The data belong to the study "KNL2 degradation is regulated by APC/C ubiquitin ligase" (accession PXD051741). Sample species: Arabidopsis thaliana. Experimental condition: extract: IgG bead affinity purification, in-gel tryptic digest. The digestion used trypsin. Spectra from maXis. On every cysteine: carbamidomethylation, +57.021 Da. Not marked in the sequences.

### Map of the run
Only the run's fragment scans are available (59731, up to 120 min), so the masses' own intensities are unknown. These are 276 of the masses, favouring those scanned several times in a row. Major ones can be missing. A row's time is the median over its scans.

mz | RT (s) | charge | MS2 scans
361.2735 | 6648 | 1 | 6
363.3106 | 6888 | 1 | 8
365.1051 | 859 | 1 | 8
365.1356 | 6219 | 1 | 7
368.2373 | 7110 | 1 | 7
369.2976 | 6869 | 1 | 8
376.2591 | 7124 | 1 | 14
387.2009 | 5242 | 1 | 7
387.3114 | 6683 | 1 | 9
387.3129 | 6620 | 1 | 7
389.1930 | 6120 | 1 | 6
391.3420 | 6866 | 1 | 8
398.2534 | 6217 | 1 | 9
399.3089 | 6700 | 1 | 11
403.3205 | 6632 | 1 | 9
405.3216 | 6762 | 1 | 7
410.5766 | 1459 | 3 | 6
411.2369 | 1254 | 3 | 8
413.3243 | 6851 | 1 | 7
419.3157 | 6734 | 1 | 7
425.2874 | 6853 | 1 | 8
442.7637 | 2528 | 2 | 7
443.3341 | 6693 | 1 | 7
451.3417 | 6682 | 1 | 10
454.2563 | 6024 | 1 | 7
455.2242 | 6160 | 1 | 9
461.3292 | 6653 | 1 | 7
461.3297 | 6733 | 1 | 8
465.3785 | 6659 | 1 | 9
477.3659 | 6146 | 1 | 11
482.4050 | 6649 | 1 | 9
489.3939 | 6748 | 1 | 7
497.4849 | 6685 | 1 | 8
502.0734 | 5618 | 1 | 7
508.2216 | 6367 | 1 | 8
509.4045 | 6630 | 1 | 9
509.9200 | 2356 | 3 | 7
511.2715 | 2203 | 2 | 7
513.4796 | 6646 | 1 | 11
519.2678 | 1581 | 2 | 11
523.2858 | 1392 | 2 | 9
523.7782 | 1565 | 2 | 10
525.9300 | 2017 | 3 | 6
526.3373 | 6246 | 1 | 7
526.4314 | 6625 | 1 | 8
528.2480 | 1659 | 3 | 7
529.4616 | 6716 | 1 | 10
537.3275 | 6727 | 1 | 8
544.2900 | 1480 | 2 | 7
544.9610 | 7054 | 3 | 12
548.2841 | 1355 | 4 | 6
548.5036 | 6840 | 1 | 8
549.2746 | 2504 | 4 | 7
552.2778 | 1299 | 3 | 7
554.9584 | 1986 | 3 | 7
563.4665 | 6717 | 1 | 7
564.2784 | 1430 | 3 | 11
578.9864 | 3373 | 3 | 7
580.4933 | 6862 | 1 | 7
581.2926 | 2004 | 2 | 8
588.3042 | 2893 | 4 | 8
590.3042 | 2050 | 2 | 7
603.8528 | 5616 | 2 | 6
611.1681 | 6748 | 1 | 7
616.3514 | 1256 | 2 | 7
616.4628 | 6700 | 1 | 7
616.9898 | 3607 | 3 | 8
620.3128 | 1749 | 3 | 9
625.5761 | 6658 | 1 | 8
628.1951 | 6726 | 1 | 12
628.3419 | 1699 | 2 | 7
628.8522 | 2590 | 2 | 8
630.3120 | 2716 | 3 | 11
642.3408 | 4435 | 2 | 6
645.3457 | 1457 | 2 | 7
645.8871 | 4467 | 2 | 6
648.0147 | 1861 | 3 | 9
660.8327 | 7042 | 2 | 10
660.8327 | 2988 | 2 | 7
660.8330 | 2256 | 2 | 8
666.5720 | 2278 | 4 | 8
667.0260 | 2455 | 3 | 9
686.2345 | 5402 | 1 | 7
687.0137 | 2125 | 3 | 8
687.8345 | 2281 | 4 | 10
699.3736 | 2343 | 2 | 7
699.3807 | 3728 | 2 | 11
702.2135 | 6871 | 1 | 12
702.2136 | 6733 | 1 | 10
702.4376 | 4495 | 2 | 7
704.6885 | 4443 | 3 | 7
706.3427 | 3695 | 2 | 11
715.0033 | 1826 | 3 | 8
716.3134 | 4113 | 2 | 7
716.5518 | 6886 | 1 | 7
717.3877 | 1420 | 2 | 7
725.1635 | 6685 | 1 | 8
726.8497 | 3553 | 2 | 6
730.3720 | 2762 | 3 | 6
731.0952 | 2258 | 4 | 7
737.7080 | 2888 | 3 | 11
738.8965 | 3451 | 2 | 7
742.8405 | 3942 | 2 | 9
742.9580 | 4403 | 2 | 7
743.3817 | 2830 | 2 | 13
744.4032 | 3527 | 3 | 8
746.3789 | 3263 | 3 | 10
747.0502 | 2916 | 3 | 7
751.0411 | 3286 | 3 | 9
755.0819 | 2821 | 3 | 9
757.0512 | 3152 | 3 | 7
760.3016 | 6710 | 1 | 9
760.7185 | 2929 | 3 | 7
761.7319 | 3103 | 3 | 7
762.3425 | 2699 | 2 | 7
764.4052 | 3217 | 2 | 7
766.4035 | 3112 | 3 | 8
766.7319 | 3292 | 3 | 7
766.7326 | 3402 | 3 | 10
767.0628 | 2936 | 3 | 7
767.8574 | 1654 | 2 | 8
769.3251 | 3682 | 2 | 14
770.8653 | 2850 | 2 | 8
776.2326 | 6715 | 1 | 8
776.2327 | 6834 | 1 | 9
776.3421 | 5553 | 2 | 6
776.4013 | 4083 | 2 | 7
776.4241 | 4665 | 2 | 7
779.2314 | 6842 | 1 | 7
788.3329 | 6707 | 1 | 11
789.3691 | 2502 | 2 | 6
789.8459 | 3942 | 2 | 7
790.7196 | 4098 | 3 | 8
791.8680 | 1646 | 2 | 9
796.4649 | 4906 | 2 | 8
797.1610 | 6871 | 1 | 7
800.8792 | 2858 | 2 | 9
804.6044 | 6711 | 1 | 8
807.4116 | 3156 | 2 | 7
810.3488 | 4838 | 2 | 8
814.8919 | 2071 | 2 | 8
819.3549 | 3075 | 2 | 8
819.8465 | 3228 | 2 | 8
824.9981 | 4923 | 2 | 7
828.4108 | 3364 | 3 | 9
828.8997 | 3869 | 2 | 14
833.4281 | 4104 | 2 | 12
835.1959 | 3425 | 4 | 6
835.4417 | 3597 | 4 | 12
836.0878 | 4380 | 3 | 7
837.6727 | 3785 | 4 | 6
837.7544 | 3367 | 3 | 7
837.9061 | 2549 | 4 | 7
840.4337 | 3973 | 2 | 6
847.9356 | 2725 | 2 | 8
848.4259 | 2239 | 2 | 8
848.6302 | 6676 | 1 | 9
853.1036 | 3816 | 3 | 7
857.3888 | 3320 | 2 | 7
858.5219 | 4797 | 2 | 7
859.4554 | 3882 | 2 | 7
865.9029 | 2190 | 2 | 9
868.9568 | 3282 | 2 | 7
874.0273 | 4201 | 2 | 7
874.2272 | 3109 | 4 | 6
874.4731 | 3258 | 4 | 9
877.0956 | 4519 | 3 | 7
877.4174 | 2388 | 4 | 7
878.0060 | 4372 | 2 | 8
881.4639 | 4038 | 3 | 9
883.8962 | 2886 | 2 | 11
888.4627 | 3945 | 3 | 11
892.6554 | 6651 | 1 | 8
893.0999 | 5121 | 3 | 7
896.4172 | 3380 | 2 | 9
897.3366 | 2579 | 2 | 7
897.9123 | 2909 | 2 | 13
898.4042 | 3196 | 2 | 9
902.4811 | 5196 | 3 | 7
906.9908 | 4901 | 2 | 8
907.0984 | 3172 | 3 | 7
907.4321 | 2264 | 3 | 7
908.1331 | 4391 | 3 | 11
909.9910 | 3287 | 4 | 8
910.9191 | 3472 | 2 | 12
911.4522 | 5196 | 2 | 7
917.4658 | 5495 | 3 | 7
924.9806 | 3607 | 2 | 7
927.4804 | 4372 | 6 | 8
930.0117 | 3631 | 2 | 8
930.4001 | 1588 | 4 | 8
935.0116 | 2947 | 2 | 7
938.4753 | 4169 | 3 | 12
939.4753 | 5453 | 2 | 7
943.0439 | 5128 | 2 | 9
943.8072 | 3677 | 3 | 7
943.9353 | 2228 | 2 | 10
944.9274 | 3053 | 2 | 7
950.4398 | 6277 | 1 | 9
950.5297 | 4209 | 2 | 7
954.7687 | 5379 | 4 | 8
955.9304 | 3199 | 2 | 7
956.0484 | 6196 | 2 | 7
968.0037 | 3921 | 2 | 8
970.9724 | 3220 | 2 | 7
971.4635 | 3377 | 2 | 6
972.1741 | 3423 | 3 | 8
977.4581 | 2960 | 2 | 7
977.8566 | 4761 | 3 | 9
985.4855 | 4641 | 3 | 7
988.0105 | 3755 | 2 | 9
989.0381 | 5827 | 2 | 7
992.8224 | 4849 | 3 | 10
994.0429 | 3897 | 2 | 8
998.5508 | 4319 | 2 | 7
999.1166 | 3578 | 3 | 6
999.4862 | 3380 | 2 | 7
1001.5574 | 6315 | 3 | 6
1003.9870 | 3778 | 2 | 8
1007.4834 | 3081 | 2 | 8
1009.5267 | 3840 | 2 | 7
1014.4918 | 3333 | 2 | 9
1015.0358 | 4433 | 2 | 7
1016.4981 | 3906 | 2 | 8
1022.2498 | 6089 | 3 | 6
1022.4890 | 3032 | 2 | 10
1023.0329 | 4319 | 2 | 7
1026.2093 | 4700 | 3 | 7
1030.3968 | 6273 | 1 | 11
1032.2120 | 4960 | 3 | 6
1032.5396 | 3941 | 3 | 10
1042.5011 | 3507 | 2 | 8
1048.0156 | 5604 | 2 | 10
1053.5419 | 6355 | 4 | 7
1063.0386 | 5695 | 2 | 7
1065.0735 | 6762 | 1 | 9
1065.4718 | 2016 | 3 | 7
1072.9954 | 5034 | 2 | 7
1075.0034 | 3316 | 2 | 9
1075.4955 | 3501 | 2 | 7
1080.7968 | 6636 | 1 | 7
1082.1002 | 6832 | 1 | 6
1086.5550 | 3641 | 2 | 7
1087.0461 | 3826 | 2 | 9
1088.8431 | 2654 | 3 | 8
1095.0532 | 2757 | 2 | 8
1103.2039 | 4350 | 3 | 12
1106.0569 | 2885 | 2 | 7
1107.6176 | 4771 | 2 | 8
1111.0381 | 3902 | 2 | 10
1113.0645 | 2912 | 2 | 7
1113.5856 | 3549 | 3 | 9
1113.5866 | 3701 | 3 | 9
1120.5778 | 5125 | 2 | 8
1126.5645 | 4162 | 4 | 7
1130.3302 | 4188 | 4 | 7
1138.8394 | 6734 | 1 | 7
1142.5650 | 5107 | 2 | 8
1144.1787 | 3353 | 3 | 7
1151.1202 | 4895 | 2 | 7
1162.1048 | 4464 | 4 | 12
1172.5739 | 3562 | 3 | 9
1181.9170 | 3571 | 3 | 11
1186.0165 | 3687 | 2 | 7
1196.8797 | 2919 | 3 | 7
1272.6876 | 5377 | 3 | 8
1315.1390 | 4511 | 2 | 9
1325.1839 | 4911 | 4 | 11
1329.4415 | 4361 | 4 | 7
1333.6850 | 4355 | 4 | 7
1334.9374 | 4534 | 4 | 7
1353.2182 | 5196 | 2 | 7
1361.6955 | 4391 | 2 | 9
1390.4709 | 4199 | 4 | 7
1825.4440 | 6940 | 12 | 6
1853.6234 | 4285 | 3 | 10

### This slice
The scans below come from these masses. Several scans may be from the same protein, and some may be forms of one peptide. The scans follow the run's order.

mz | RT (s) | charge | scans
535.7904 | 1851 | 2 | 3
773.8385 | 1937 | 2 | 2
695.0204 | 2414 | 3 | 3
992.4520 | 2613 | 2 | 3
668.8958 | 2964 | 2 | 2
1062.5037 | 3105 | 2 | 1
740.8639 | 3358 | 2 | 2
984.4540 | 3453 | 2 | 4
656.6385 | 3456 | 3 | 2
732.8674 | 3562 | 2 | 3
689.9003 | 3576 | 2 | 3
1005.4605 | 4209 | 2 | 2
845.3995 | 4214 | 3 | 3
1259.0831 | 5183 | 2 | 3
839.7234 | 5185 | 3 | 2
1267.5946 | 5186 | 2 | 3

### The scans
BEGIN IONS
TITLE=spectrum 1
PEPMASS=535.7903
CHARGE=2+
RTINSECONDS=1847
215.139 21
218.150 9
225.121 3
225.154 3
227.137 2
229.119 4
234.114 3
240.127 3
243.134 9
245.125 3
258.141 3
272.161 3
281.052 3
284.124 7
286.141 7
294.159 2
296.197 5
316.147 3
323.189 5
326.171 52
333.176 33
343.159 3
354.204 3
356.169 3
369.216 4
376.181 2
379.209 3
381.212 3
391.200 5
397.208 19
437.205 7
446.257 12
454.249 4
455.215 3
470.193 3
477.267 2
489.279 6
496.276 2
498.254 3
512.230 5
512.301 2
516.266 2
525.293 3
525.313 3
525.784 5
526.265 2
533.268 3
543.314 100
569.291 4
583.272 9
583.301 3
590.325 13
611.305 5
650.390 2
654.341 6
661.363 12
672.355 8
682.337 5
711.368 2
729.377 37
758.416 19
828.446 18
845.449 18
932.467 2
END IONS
What each peak is: 215.139: a_2 | 218.150: y_2 | 225.121: b_2-H2O | 229.119: internal ID | 243.134: b_2 | 272.161: y_5++ | 284.124: internal GEP | 286.141: internal VGE | 316.147: y_3-NH3 | 326.171: internal PID | 333.176: y_3 | 381.212: b_4-H2O | 397.208: internal GEPI | 446.257: y_4 | 455.215: internal EPID | 543.314: y_5 | 654.341: y_6-H2O | 672.355: y_6 | 711.368: y_7-H2O | 729.377: y_7 | 828.446: y_8
Match: EIVGEPIDAK (confidence 0.99)
Source protein: a variant or close relative of Cycloartenol synthase (CAS1, P38605)

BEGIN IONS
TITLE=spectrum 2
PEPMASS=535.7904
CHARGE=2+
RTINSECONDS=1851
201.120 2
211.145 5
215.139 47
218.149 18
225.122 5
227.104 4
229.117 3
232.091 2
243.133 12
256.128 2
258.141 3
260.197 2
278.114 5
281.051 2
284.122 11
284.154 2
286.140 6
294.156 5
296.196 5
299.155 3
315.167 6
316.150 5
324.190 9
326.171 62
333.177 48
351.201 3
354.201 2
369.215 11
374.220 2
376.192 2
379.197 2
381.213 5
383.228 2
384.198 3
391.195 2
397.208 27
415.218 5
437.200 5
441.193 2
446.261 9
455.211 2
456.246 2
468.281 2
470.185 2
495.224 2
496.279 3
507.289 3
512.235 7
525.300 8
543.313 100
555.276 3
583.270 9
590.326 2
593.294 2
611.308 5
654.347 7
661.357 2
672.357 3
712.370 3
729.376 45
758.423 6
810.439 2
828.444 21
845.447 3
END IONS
Same precursor as scan 1 and at about the same time. Recurring here: scan 1's b_2, y_2, y_3, y_4, y_5, y_6, y_7 and y_8.
What each peak is: 201.120: y_2-NH3 | 211.145: internal PI | 215.139: a_2 | 218.149: y_2 | 225.122: b_2-H2O | 227.104: internal EP | 229.117: internal ID | 243.133: b_2 | 284.122: internal GEP | 286.140: internal VGE | 315.167: y_3-H2O | 316.150: y_3-NH3 | 324.190: b_3-H2O | 326.171: internal PID | 333.177: y_3 | 381.213: b_4-H2O | 397.208: internal GEPI | 446.261: y_4 | 455.211: internal EPID | 525.300: y_5-H2O | 543.313: y_5 | 654.347: y_6-H2O | 672.357: y_6 | 729.376: y_7 | 810.439: y_8-H2O | 828.444: y_8
Match: EIVGEPIDAK (confidence 0.99)
Source protein: a variant or close relative of Cycloartenol synthase (CAS1, P38605)

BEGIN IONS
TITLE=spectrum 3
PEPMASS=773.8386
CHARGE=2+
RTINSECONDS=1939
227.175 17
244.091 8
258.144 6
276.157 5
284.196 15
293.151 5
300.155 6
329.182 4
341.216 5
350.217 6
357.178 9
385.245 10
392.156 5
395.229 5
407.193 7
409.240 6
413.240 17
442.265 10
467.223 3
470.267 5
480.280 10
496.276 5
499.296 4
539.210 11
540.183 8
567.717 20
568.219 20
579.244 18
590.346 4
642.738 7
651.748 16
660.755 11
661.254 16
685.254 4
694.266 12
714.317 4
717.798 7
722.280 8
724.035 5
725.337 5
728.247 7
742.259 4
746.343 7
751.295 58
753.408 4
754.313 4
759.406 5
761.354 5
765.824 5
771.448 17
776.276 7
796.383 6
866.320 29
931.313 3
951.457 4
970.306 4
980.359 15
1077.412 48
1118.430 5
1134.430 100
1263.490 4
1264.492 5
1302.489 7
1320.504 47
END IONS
What each peak is: 227.175: b_2 | 244.091: internal GEG | 258.144: y_2-H2O | 276.157: y_2 | 284.196: b_3 | 300.155: internal LGE | 357.178: internal LGEG | 385.245: a_4 | 395.229: b_4-H2O | 407.193: y_3 | 413.240: b_4 | 442.265: a_5 | 470.267: b_5 | 539.210: y_10++ | 567.717: y_11++ | 568.219: y_11++ 13C | 579.244: y_5 | 651.748: y_13-H2O++ | 660.755: y_13++ | 661.254: y_13++ 13C | 694.266: y_6 | 751.295: y_7 | 796.383: b_8 | 866.320: y_8 | 980.359: y_9 | 1077.412: y_10 | 1134.430: y_11 | 1263.490: y_12 | 1264.492: y_12 13C | 1302.489: y_13-H2O | 1320.504: y_13
Match: LLGEGPNDGDGDMEK (confidence 0.99)
Source protein: Cycloartenol synthase (CAS1, P38605)

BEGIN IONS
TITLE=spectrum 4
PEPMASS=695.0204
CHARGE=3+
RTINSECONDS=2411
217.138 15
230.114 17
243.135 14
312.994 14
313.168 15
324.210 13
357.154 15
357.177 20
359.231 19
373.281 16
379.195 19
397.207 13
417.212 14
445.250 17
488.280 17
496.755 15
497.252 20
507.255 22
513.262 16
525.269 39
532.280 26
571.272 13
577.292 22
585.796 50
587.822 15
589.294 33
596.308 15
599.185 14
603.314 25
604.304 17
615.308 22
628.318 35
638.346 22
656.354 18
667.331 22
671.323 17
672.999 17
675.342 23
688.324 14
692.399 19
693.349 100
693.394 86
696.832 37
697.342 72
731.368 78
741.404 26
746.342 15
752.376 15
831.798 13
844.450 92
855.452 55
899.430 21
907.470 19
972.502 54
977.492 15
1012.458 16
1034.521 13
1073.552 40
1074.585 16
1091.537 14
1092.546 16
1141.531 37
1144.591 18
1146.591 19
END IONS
What each peak is: 230.114: internal GAT | 496.755: b_8++ | 525.269: b_9++ | 589.294: b_11++ | 628.318: b_5 | 688.324: b_13-NH3++ | 696.832: b_13++ | 741.404: b_6 | 855.452: b_7 | 977.492: y_9 | 1034.521: y_10 | 1073.552: y_11-H2O | 1091.537: y_11 | 1092.546: y_11 13C
Match: GRDWILNHGGATNITSWGK (confidence 0.90)
Source protein: Cycloartenol synthase (CAS1, P38605)
Probably mixed in: ELATQIQDEALR [z=2] - 243.135: b_2 | 488.280: y_4 | 656.354: b_6 | 731.368: y_6 | 844.450: y_7 | 972.502: y_8 | 1144.591: y_10

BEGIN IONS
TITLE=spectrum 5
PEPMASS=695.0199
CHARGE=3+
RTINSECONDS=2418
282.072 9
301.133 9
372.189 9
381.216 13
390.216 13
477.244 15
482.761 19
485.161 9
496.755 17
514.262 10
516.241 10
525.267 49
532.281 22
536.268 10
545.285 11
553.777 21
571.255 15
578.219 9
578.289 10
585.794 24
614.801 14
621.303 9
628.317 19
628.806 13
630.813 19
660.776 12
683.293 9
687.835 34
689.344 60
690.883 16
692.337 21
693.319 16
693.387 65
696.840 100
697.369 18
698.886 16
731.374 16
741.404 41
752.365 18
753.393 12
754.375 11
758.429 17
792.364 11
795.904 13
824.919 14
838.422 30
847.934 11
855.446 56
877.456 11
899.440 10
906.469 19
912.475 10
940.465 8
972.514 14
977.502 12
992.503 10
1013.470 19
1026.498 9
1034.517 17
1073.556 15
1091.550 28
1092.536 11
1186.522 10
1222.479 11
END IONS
The same precursor as scan 4 and at about the same time. The peaks in common include scan 4's b_6, b_7, b_8++, b_9++, b_13++, y_9, y_10 and y_11.
What each peak is: 390.216: y_3 | 477.244: y_4 | 496.755: b_8++ | 525.267: b_9++ | 553.777: b_10++ | 578.289: y_5 | 614.801: y_12++ | 628.317: b_5 | 630.813: b_12-H2O++ | 687.835: b_13-H2O++ | 689.344: precursor-NH3+++ | 696.840: b_13++ | 741.404: b_6 | 753.393: b_14++ | 838.422: b_7-NH3 | 855.446: b_7 | 906.469: y_8 | 940.465: b_17++ | 977.502: y_9 | 992.503: b_8 | 1034.517: y_10 | 1091.550: y_11
Match: GRDWILNHGGATNITSWGK (confidence 0.99)
Source protein: Cycloartenol synthase (CAS1, P38605)

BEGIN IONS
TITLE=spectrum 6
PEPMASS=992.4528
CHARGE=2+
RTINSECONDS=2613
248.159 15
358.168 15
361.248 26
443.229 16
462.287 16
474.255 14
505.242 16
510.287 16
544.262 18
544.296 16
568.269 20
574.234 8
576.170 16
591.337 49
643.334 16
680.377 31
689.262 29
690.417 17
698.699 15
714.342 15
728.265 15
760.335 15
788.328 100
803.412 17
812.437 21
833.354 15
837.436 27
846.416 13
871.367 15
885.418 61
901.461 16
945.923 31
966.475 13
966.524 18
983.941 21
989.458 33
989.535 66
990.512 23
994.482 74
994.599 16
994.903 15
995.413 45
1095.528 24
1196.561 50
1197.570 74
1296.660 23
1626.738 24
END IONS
What each peak is: 361.248: y_3 | 462.287: y_4 | 574.234: b_5 | 591.337: y_5 | 689.262: b_6 | 760.335: a_7 | 788.328: b_7 | 837.436: y_7 | 871.367: b_8-H2O | 966.475: y_8 | 983.941: precursor-NH3++ | 1095.528: y_9 | 1196.561: y_10 | 1197.570: y_10 13C | 1626.738: y_14
Match: IEDTDDVTEEM(ox)VETTLK (confidence 0.99)
Source protein: Cycloartenol synthase (CAS1, P38605)

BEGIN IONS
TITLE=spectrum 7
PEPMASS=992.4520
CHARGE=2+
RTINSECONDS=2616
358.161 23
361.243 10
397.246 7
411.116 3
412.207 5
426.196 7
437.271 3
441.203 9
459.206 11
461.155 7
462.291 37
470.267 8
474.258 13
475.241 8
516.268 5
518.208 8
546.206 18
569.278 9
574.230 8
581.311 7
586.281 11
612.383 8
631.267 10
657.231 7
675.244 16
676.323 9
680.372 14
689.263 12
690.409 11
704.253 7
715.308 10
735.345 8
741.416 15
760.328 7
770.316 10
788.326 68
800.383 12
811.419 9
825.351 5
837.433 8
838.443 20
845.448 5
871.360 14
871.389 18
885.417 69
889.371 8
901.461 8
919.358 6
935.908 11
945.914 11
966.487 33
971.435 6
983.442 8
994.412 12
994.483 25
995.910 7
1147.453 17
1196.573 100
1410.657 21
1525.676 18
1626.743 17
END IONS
The same precursor as scan 6 and at about the same time. Recurring here: scan 6's b_6, b_7, y_3, y_4, y_7, y_8, y_10 and y_14.
What each peak is: 358.161: b_3 | 361.243: y_3 | 441.203: b_4-H2O | 459.206: b_4 | 462.291: y_4 | 574.230: b_5 | 689.263: b_6 | 690.409: y_6 | 770.316: b_7-H2O | 788.326: b_7 | 837.433: y_7 | 871.360: b_8-H2O | 871.389: y_15++ | 889.371: b_8 | 935.908: y_16++ | 966.487: y_8 | 983.442: precursor-H2O++ | 1147.453: b_10 | 1196.573: y_10 | 1410.657: y_12 | 1525.676: y_13 | 1626.743: y_14
Match: IEDTDDVTEEM(ox)VETTLK (confidence 0.99)
Source protein: Cycloartenol synthase (CAS1, P38605)

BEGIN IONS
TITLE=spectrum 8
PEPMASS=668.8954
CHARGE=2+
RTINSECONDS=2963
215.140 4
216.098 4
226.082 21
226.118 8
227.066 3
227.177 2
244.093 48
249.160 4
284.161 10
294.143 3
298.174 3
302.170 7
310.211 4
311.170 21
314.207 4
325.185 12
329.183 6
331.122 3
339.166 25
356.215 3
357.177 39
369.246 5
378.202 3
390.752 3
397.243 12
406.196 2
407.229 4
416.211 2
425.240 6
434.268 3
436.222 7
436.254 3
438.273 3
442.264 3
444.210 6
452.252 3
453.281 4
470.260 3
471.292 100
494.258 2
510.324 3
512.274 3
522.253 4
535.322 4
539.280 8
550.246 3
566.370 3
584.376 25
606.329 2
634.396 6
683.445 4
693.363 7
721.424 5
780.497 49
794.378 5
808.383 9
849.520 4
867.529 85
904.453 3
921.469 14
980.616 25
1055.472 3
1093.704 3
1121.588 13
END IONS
What each peak is: 216.098: a_2 | 226.082: b_2-H2O | 226.118: internal PQ | 227.066: b_2-NH3 | 227.177: internal LI | 244.093: b_2 | 284.161: internal SPV | 298.174: internal ISP | 310.211: internal PVL | 314.207: internal LIS | 325.185: internal PQV | 329.183: a_3 | 339.166: b_3-H2O | 357.177: b_3 | 390.752: y_7++ | 397.243: internal ISPV | 434.268: y_8++ | 438.273: internal VLPQ | 442.264: a_4 | 452.252: b_4-H2O | 453.281: y_4-H2O | 470.260: b_4 | 471.292: y_4 | 535.322: internal PVLPQ | 539.280: b_5-H2O | 584.376: y_5 | 634.396: internal PVLPQV | 683.445: y_6 | 780.497: y_7 | 849.520: y_8-H2O | 867.529: y_8 | 980.616: y_9 | 1093.704: y_10
Match: ENLISPVLPQVK (confidence 0.99)
Source protein: Cycloartenol synthase (CAS1, P38605)
Probably mixed in: TLSIIDSGIGMTK [z=2] - 215.140: b_2 | 302.170: b_3 | 436.222: y_4 | 606.329: y_6 | 693.363: y_7 | 808.383: y_8 | 921.469: y_9 | 1121.588: y_11

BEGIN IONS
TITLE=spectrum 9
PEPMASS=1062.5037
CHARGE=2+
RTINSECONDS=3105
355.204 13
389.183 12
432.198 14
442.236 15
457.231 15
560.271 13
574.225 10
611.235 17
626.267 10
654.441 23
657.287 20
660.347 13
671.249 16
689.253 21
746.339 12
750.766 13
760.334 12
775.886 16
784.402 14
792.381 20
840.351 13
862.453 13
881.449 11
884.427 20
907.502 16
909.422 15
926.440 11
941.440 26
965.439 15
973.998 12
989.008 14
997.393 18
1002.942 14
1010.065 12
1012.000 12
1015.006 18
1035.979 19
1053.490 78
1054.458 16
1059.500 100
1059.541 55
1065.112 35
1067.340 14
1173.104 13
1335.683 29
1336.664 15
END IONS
Against scan 6, the neutral mass is about 140.10 Da heavier. Shared peaks include that scan's b_5 and b_6. Moved by the same mass: scan 6's y_10 to 1336.664 (y_11 here).
What each peak is: 574.225: b_5 | 671.249: b_6-H2O | 689.253: b_6 | 775.886: y_13++ | 941.440: y_16++ | 1053.490: precursor-H2O++ | 1336.664: y_11
Match: IEDTDDVTEEMVETTLKR (confidence 0.60); or another sequence or form (confidence 0.40)
Source protein: Cycloartenol synthase (CAS1, P38605), if the peptide is right

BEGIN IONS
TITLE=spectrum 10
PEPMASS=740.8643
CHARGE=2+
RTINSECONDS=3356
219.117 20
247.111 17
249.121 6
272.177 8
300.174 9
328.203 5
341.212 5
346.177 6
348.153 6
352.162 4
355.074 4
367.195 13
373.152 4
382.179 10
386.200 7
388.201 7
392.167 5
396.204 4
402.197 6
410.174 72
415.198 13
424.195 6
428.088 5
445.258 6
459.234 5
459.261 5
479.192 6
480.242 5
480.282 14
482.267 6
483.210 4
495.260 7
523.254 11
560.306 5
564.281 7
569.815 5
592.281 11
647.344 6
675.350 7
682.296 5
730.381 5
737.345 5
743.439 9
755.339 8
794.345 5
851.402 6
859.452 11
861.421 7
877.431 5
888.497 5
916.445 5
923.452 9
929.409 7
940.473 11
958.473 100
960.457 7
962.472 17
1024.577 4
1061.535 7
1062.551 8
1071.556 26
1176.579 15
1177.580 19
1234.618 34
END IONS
What each peak is: 219.117: a_2 | 247.111: b_2 | 346.177: b_3-CH4SO | 367.195: y_3 | 382.179: a_3 | 392.167: b_3-H2O | 410.174: b_3 | 459.261: b_4-CH4SO | 480.282: y_4 | 495.260: a_4 | 523.254: b_4 | 592.281: internal PMSYL | 730.381: y_6 | 755.339: internal PMSYLY | 861.421: y_7 | 940.473: y_8-H2O | 958.473: y_8 | 1071.556: y_9 | 1234.618: y_10
Match: M(ox)VYLPMSYLYGK (confidence 0.99)
Source protein: Cycloartenol synthase (CAS1, P38605) (or a close relative)

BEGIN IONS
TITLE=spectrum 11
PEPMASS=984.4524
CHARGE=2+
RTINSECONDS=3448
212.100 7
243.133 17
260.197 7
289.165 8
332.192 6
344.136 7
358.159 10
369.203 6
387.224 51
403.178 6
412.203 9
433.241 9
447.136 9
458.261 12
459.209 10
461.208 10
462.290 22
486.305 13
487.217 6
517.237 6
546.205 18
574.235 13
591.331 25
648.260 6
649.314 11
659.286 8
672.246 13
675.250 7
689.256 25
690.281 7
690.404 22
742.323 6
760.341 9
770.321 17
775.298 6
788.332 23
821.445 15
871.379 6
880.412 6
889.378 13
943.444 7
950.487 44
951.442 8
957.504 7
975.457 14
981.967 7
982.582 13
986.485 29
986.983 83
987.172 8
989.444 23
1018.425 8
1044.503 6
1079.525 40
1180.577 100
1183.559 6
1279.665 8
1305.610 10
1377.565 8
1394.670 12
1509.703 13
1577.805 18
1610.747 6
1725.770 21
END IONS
Relative to scan 7, the neutral mass is about 16.00 Da lighter. Shared peaks include scan 7's b_3, b_4, b_5, b_6, b_7, b_8, y_4 and y_6. Shifted by that mass: that scan's y_7 to 821.445, y_8 to 950.487, y_10 to 1180.577, y_12 to 1394.670, y_13 to 1509.703.
What each peak is: 243.133: b_2 | 260.197: y_2 | 358.159: b_3 | 447.136: internal DTDD | 459.209: b_4 | 461.208: internal MVET | 462.290: y_4 | 574.235: b_5 | 591.331: y_5 | 689.256: b_6 | 690.404: y_6 | 760.341: a_7 | 770.321: b_7-H2O | 788.332: b_7 | 821.445: y_7 | 871.379: b_8-H2O | 889.378: b_8 | 950.487: y_8 | 975.457: precursor-H2O++ | 1018.425: b_9 | 1079.525: y_9 | 1180.577: y_10 | 1377.565: b_12 | 1394.670: y_12 | 1509.703: y_13 | 1610.747: y_14 | 1725.770: y_15
Match: IEDTDDVTEEMVETTLK (confidence 0.99)
Source protein: Cycloartenol synthase (CAS1, P38605)

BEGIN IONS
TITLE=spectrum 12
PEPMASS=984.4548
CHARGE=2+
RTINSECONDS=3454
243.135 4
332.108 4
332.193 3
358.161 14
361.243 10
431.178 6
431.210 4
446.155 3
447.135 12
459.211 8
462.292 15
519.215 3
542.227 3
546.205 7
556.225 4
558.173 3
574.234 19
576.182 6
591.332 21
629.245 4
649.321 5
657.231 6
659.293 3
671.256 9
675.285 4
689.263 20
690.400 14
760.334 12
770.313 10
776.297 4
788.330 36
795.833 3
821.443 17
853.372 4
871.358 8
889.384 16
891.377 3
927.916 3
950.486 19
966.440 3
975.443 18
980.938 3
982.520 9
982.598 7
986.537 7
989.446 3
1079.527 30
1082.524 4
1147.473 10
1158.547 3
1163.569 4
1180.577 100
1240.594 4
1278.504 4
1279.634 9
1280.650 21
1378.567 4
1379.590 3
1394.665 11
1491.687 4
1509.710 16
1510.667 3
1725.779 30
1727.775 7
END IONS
The same precursor as scan 11 and at about the same time. The peaks in common include scan 11's y_6, y_7, y_8, y_9, y_10, y_12, y_13 and y_15.
What each peak is: 243.135: b_2 | 332.108: internal DTD | 358.161: b_3 | 361.243: y_3 | 431.178: internal TDDV | 447.135: internal DTDD | 459.211: b_4 | 462.292: y_4 | 556.225: b_5-H2O | 574.234: b_5 | 591.332: y_5 | 671.256: b_6-H2O | 689.263: b_6 | 690.400: y_6 | 760.334: a_7 | 770.313: b_7-H2O | 788.330: b_7 | 821.443: y_7 | 871.358: b_8-H2O | 889.384: b_8 | 927.916: y_16++ | 950.486: y_8 | 975.443: precursor-H2O++ | 1079.527: y_9 | 1147.473: b_10 | 1163.569: y_10-NH3 | 1180.577: y_10 | 1278.504: b_11 | 1279.634: y_11 | 1394.665: y_12 | 1491.687: y_13-H2O | 1509.710: y_13 | 1725.779: y_15
Match: IEDTDDVTEEMVETTLK (confidence 0.99)
Source protein: Cycloartenol synthase (CAS1, P38605)

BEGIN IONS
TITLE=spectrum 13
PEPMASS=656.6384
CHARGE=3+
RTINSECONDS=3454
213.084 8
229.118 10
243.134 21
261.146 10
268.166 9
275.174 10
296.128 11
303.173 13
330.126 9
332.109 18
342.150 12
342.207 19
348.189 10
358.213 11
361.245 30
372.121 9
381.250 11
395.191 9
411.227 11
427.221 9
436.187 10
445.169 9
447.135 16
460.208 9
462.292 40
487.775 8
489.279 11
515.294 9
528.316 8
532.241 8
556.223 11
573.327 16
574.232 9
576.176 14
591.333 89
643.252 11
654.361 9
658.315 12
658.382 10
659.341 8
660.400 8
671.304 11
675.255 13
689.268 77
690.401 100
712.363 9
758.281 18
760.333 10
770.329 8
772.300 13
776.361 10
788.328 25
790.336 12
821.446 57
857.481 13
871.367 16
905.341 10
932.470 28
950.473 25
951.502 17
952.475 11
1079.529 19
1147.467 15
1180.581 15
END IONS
Same neutral mass as scan 12, at another charge and at about the same time. Shared peaks include that scan's y_3, y_4, y_5, y_6, y_7, y_8, y_9 and y_10.
What each peak is: 229.118: internal VE | 243.134: b_2 | 332.109: internal DTD | 361.245: y_3 | 411.227: y_7++ | 447.135: internal DTDD | 462.292: y_4 | 556.223: b_5-H2O | 573.327: y_5-H2O | 574.232: b_5 | 591.333: y_5 | 689.268: b_6 | 690.401: y_6 | 760.333: a_7 | 770.329: b_7-H2O | 788.328: b_7 | 821.446: y_7 | 871.367: b_8-H2O | 932.470: y_8-H2O | 950.473: y_8 | 1079.529: y_9 | 1147.467: b_10 | 1180.581: y_10
Match: IEDTDDVTEEMVETTLK (confidence 0.99)
Source protein: Cycloartenol synthase (CAS1, P38605)

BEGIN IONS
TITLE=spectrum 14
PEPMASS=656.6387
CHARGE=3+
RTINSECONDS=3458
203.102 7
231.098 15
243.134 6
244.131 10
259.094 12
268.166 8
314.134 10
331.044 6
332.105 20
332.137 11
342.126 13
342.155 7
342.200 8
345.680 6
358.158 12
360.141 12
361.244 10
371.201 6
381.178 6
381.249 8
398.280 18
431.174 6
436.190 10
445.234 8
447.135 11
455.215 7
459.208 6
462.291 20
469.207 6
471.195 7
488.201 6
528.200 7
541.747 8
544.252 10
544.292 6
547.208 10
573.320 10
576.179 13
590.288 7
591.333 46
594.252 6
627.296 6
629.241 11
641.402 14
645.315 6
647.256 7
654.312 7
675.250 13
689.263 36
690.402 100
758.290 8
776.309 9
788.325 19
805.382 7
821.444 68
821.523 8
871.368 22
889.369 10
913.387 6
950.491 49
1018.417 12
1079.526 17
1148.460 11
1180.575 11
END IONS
The same neutral mass as scan 12, at another charge and at about the same time. Recurring here: that scan's y_3, y_4, y_5, y_6, y_7, y_8, y_9 and y_10.
What each peak is: 203.102: internal TT | 231.098: internal TE | 243.134: b_2 | 259.094: internal EE | 332.105: internal DTD | 342.126: internal TEE-H2O | 358.158: b_3 | 360.141: internal TEE | 361.244: y_3 | 431.174: internal TDDV | 447.135: internal DTDD | 459.208: b_4 | 462.291: y_4 | 573.320: y_5-H2O | 591.333: y_5 | 689.263: b_6 | 690.402: y_6 | 788.325: b_7 | 821.444: y_7 | 871.368: b_8-H2O | 889.369: b_8 | 950.491: y_8 | 1018.417: b_9 | 1079.526: y_9 | 1180.575: y_10
Match: IEDTDDVTEEMVETTLK (confidence 0.99)
Source protein: Cycloartenol synthase (CAS1, P38605)

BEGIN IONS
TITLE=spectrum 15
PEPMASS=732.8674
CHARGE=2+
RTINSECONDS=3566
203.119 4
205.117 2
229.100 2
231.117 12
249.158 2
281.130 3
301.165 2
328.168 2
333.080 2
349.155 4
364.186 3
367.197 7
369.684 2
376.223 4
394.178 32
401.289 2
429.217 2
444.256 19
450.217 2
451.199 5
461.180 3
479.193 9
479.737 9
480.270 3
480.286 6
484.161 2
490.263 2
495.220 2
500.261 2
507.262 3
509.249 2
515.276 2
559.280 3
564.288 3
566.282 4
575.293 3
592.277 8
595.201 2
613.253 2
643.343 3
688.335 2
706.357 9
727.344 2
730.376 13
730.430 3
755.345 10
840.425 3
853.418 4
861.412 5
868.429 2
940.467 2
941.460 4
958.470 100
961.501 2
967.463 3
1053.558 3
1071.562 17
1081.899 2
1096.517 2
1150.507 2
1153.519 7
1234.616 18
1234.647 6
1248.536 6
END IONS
Against scan 10, this peptide measures about 15.99 Da lighter. Shared peaks include that scan's y_3, y_4, y_6, y_7, y_8, y_9 and y_10. Shifted by that mass: that scan's b_2 to 231.117, b_3 to 394.178, b_4 to 507.262.
What each peak is: 203.119: a_2 | 229.100: internal PM | 231.117: b_2 | 364.186: internal SYL | 367.197: y_3 | 376.223: internal VYL | 394.178: b_3 | 429.217: internal LPMS | 479.193: internal PMSY | 479.737: y_8++ | 480.286: y_4 | 507.262: b_4 | 592.277: internal PMSYL | 643.343: y_5 | 730.376: y_6 | 755.345: internal PMSYLY | 861.412: y_7 | 940.467: y_8-H2O | 958.470: y_8 | 1071.562: y_9 | 1234.616: y_10
Match: MVYLPMSYLYGK (confidence 0.99)
Source protein: Cycloartenol synthase (CAS1, P38605) (or a close relative)

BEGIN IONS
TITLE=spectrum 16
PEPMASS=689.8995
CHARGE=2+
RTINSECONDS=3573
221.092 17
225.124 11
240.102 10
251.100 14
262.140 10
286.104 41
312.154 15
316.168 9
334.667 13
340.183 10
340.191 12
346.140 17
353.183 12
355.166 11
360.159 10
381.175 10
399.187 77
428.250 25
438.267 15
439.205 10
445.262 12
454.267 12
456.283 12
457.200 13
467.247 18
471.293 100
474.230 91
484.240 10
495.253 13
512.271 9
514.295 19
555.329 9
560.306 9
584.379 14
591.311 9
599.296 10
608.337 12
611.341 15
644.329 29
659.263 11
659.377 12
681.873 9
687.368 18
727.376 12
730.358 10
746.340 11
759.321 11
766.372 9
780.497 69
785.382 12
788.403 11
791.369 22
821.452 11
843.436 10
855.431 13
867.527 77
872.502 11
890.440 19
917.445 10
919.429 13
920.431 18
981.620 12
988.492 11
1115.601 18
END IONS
Relative to scan 8, this peptide measures about 42.01 Da heavier. Shared peaks include scan 8's y_4, y_5, y_7 and y_8. Moved by the same mass: scan 8's b_2 to 286.104, b_3 to 399.187, b_4 to 512.271.
What each peak is: 286.104: b_2 | 381.175: b_3-H2O | 399.187: b_3 | 428.250: internal NLIS | 454.267: y_4-NH3 | 471.293: y_4 | 512.271: b_4 | 584.379: y_5 | 599.296: b_5 | 780.497: y_7 | 867.527: y_8 | 1115.601: b_10-H2O
Match: (ac)-ENLISPVLPQVK (confidence 0.90)
Source protein: Cycloartenol synthase (CAS1, P38605)

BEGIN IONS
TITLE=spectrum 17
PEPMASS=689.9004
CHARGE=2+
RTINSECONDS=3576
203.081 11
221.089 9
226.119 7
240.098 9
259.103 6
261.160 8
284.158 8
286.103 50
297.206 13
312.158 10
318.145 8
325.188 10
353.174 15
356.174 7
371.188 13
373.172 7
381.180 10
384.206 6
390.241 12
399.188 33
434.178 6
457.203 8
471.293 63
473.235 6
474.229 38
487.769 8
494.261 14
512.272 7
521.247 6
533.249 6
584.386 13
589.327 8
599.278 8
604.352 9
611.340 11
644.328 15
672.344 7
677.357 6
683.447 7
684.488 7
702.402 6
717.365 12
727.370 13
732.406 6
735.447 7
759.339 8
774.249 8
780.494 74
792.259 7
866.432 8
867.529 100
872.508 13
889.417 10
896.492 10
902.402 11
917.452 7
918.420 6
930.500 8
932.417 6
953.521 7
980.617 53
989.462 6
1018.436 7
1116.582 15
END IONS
The same precursor as scan 16 and at about the same time. Shared peaks include scan 16's b_2, b_3, b_4, y_4, y_7 and y_8.
What each peak is: 226.119: internal PQ | 284.158: internal SPV | 286.103: b_2 | 325.188: internal PQV | 371.188: a_3 | 381.180: b_3-H2O | 399.188: b_3 | 471.293: y_4 | 494.261: b_4-H2O | 512.272: b_4 | 683.447: y_6 | 780.494: y_7 | 867.529: y_8 | 980.617: y_9 | 1116.582: b_10-NH3
Match: (ac)-ENLISPVLPQVK (confidence 0.80); or another sequence or form (confidence 0.20)
Source protein: Cycloartenol synthase (CAS1, P38605), if the peptide is right

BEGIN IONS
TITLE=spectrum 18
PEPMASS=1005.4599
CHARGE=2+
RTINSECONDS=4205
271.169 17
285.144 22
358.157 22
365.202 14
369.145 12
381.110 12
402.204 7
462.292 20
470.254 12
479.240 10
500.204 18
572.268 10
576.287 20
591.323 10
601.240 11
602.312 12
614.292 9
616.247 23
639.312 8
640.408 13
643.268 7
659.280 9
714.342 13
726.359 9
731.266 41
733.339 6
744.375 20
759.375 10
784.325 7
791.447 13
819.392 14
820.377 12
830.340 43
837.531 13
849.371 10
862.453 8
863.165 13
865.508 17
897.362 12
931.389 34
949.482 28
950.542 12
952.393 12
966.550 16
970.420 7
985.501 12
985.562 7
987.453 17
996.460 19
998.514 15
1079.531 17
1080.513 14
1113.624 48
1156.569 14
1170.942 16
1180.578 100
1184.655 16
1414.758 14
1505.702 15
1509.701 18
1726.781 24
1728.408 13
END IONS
Relative to scan 12, this peptide measures about 42.01 Da heavier. Shared peaks include scan 12's y_4, y_9, y_10 and y_13. Shifted by that mass: scan 12's b_2 to 285.144, b_5 to 616.247, b_6 to 731.266, b_7 to 830.340, b_8 to 931.389.
What each peak is: 285.144: b_2 | 462.292: y_4 | 616.247: b_5 | 731.266: b_6 | 830.340: b_7 | 931.389: b_8 | 996.460: precursor-H2O++ | 1079.531: y_9 | 1180.578: y_10 | 1509.701: y_13
Match: (ac)-IEDTDDVTEEMVETTLK (confidence 0.90)
Source protein: Cycloartenol synthase (CAS1, P38605)

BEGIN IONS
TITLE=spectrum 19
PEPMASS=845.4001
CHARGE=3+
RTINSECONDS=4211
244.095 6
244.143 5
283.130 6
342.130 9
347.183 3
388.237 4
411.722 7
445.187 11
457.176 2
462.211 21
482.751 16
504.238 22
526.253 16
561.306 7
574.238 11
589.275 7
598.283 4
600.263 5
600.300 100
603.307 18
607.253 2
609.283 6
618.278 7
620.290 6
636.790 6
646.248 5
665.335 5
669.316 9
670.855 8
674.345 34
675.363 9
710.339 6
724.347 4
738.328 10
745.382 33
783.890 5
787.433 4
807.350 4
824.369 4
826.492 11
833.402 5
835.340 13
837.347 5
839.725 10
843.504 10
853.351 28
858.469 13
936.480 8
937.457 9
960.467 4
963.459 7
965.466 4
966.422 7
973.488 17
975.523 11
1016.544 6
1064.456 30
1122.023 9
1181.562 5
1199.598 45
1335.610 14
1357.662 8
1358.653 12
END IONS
What each peak is: 342.130: internal PED | 445.187: b_3-NH3 | 462.211: b_3 | 504.238: y_4 | 526.253: internal PEDLA | 574.238: b_4-NH3 | 600.300: y_11++ | 603.307: y_5 | 674.345: y_6 | 738.328: b_5 | 745.382: y_7 | 783.890: y_15-H2O++ | 835.340: b_6-H2O | 839.725: precursor-NH3+++ | 853.351: b_6 | 858.469: y_8 | 963.459: y_18-H2O++ | 973.488: y_9 | 1064.456: b_8 | 1181.562: y_11-H2O | 1199.598: y_11 | 1335.610: b_11 | 1357.662: y_13
Match: QFWEFDPNLGTPEDLAAVEEAR (confidence 0.99)
Source protein: Cycloartenol synthase (CAS1, P38605)

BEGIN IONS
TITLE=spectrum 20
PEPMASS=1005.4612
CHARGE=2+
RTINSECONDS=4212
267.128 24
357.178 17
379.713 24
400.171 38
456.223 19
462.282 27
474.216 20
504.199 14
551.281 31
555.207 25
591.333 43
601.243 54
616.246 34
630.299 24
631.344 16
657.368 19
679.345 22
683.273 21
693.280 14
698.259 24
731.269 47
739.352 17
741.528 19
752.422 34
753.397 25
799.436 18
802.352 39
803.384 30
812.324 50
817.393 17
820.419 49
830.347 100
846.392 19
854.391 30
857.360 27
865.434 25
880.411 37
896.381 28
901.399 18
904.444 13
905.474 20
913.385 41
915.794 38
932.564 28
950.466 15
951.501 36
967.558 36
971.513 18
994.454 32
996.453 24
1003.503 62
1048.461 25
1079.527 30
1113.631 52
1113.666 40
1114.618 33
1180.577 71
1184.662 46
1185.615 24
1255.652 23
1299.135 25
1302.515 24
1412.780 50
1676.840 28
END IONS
What each peak is: 400.171: b_3 | 591.333: y_5 | 616.246: b_5 | 731.269: b_6 | 812.324: b_7-H2O | 830.347: b_7 | 854.391: y_15-H2O++ | 913.385: b_8-H2O | 996.453: precursor-H2O++ | 1079.527: y_9 | 1180.577: y_10 | 1302.515: b_11-H2O
Match: (ac)-IEDTDDVTEEMVETTLK (confidence 0.40); or another sequence or form (confidence 0.60)
Source protein: Cycloartenol synthase (CAS1, P38605), if the peptide is right

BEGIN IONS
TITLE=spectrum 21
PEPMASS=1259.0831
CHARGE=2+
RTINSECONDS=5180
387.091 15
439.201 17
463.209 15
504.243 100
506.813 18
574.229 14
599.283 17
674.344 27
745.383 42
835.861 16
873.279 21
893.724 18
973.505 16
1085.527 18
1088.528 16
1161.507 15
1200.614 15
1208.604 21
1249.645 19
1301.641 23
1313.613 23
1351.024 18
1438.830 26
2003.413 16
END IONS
Compared with scan 19, the neutral mass is about 17.03 Da lighter. Shared peaks include that scan's y_4, y_6, y_7 and y_9.
What each peak is: 504.243: y_4 | 574.229: b_4 | 674.344: y_6 | 745.383: y_7 | 973.505: y_9 | 1085.527: y_10-NH3
Match: (pyro)-QFWEFDPNLGTPEDLAAVEEAR (confidence 0.60); or another sequence or form (confidence 0.40)
Source protein: Cycloartenol synthase (CAS1, P38605), if the peptide is right

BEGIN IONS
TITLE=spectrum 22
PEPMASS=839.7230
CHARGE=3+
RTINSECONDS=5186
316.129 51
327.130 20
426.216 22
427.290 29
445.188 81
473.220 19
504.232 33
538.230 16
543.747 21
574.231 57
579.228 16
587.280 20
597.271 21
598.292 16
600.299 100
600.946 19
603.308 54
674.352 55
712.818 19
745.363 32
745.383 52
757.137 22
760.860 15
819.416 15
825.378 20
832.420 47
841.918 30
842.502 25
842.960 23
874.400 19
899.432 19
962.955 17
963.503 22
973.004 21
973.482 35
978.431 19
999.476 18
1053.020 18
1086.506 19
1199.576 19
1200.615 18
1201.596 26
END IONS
Relative to scan 19, the neutral mass is about 17.03 Da lighter. Recurring here: that scan's y_4, y_5, y_6, y_7, y_9, y_11 and y_11++. Shifted by that mass: that scan's b_3 to 445.188.
What each peak is: 316.129: internal WE | 327.130: internal DPN | 445.188: b_3 | 504.232: y_4 | 574.231: b_4 | 600.299: y_11++ | 603.308: y_5 | 674.352: y_6 | 745.383: y_7 | 832.420: y_16-H2O++ | 973.482: y_9 | 1199.576: y_11
Match: (pyro)-QFWEFDPNLGTPEDLAAVEEAR (confidence 0.90)
Source protein: Cycloartenol synthase (CAS1, P38605)

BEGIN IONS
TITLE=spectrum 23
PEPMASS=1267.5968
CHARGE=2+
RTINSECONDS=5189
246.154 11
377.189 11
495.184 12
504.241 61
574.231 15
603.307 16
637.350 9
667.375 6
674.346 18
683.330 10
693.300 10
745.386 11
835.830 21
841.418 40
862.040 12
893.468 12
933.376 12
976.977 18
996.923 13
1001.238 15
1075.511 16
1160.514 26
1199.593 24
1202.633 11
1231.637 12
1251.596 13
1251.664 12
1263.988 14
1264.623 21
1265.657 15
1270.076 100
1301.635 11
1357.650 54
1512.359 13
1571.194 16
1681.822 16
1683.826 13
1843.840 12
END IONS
Same neutral mass as scan 19, at another charge, but 16 min later. Recurring here: scan 19's y_4, y_5, y_6, y_7, y_11 and y_13.
What each peak is: 246.154: y_2 | 504.241: y_4 | 574.231: b_4-NH3 | 603.307: y_5 | 674.346: y_6 | 745.386: y_7 | 841.418: y_16++ | 933.376: b_7-NH3 | 1160.514: b_9-NH3 | 1199.593: y_11 | 1357.650: y_13 | 1681.822: y_16 | 1843.840: b_16-NH3
Match: QFWEFDPNLGTPEDLAAVEEAR (confidence 0.90)
Source protein: Cycloartenol synthase (CAS1, P38605)

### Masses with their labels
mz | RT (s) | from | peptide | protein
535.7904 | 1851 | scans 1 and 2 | EIVGEPIDAK | a variant or close relative of CAS1
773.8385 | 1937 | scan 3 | LLGEGPNDGDGDMEK | CAS1
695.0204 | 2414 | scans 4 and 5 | GRDWILNHGGATNITSWGK | CAS1
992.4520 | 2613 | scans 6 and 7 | IEDTDDVTEEM(ox)VETTLK | CAS1
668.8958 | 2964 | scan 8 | ENLISPVLPQVK | CAS1
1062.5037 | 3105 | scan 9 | IEDTDDVTEEMVETTLKR (uncertain) | CAS1, if the peptide is right
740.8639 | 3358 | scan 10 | M(ox)VYLPMSYLYGK | CAS1 (or a close relative)
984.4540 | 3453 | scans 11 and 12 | IEDTDDVTEEMVETTLK | CAS1
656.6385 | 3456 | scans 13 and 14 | IEDTDDVTEEMVETTLK | CAS1
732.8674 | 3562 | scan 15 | MVYLPMSYLYGK | CAS1 (or a close relative)
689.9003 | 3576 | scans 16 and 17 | (ac)-ENLISPVLPQVK | CAS1
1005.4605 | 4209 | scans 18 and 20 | (ac)-IEDTDDVTEEMVETTLK | CAS1
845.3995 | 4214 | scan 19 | QFWEFDPNLGTPEDLAAVEEAR | CAS1
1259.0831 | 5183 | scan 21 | (pyro)-QFWEFDPNLGTPEDLAAVEEAR (uncertain) | CAS1, if the peptide is right
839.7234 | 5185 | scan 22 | (pyro)-QFWEFDPNLGTPEDLAAVEEAR | CAS1
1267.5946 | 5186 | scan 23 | QFWEFDPNLGTPEDLAAVEEAR | CAS1

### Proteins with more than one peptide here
- Scans 1, 2, 3, 4, 5, 6, 7, 8, 10, 11, 12, 13, 14, 15, 16, 18, 19, 22 and 23: 7 peptides of Cycloartenol synthase (CAS1, P38605) or of its close relatives. Scans 9, 17, 20 and 21 may belong here too.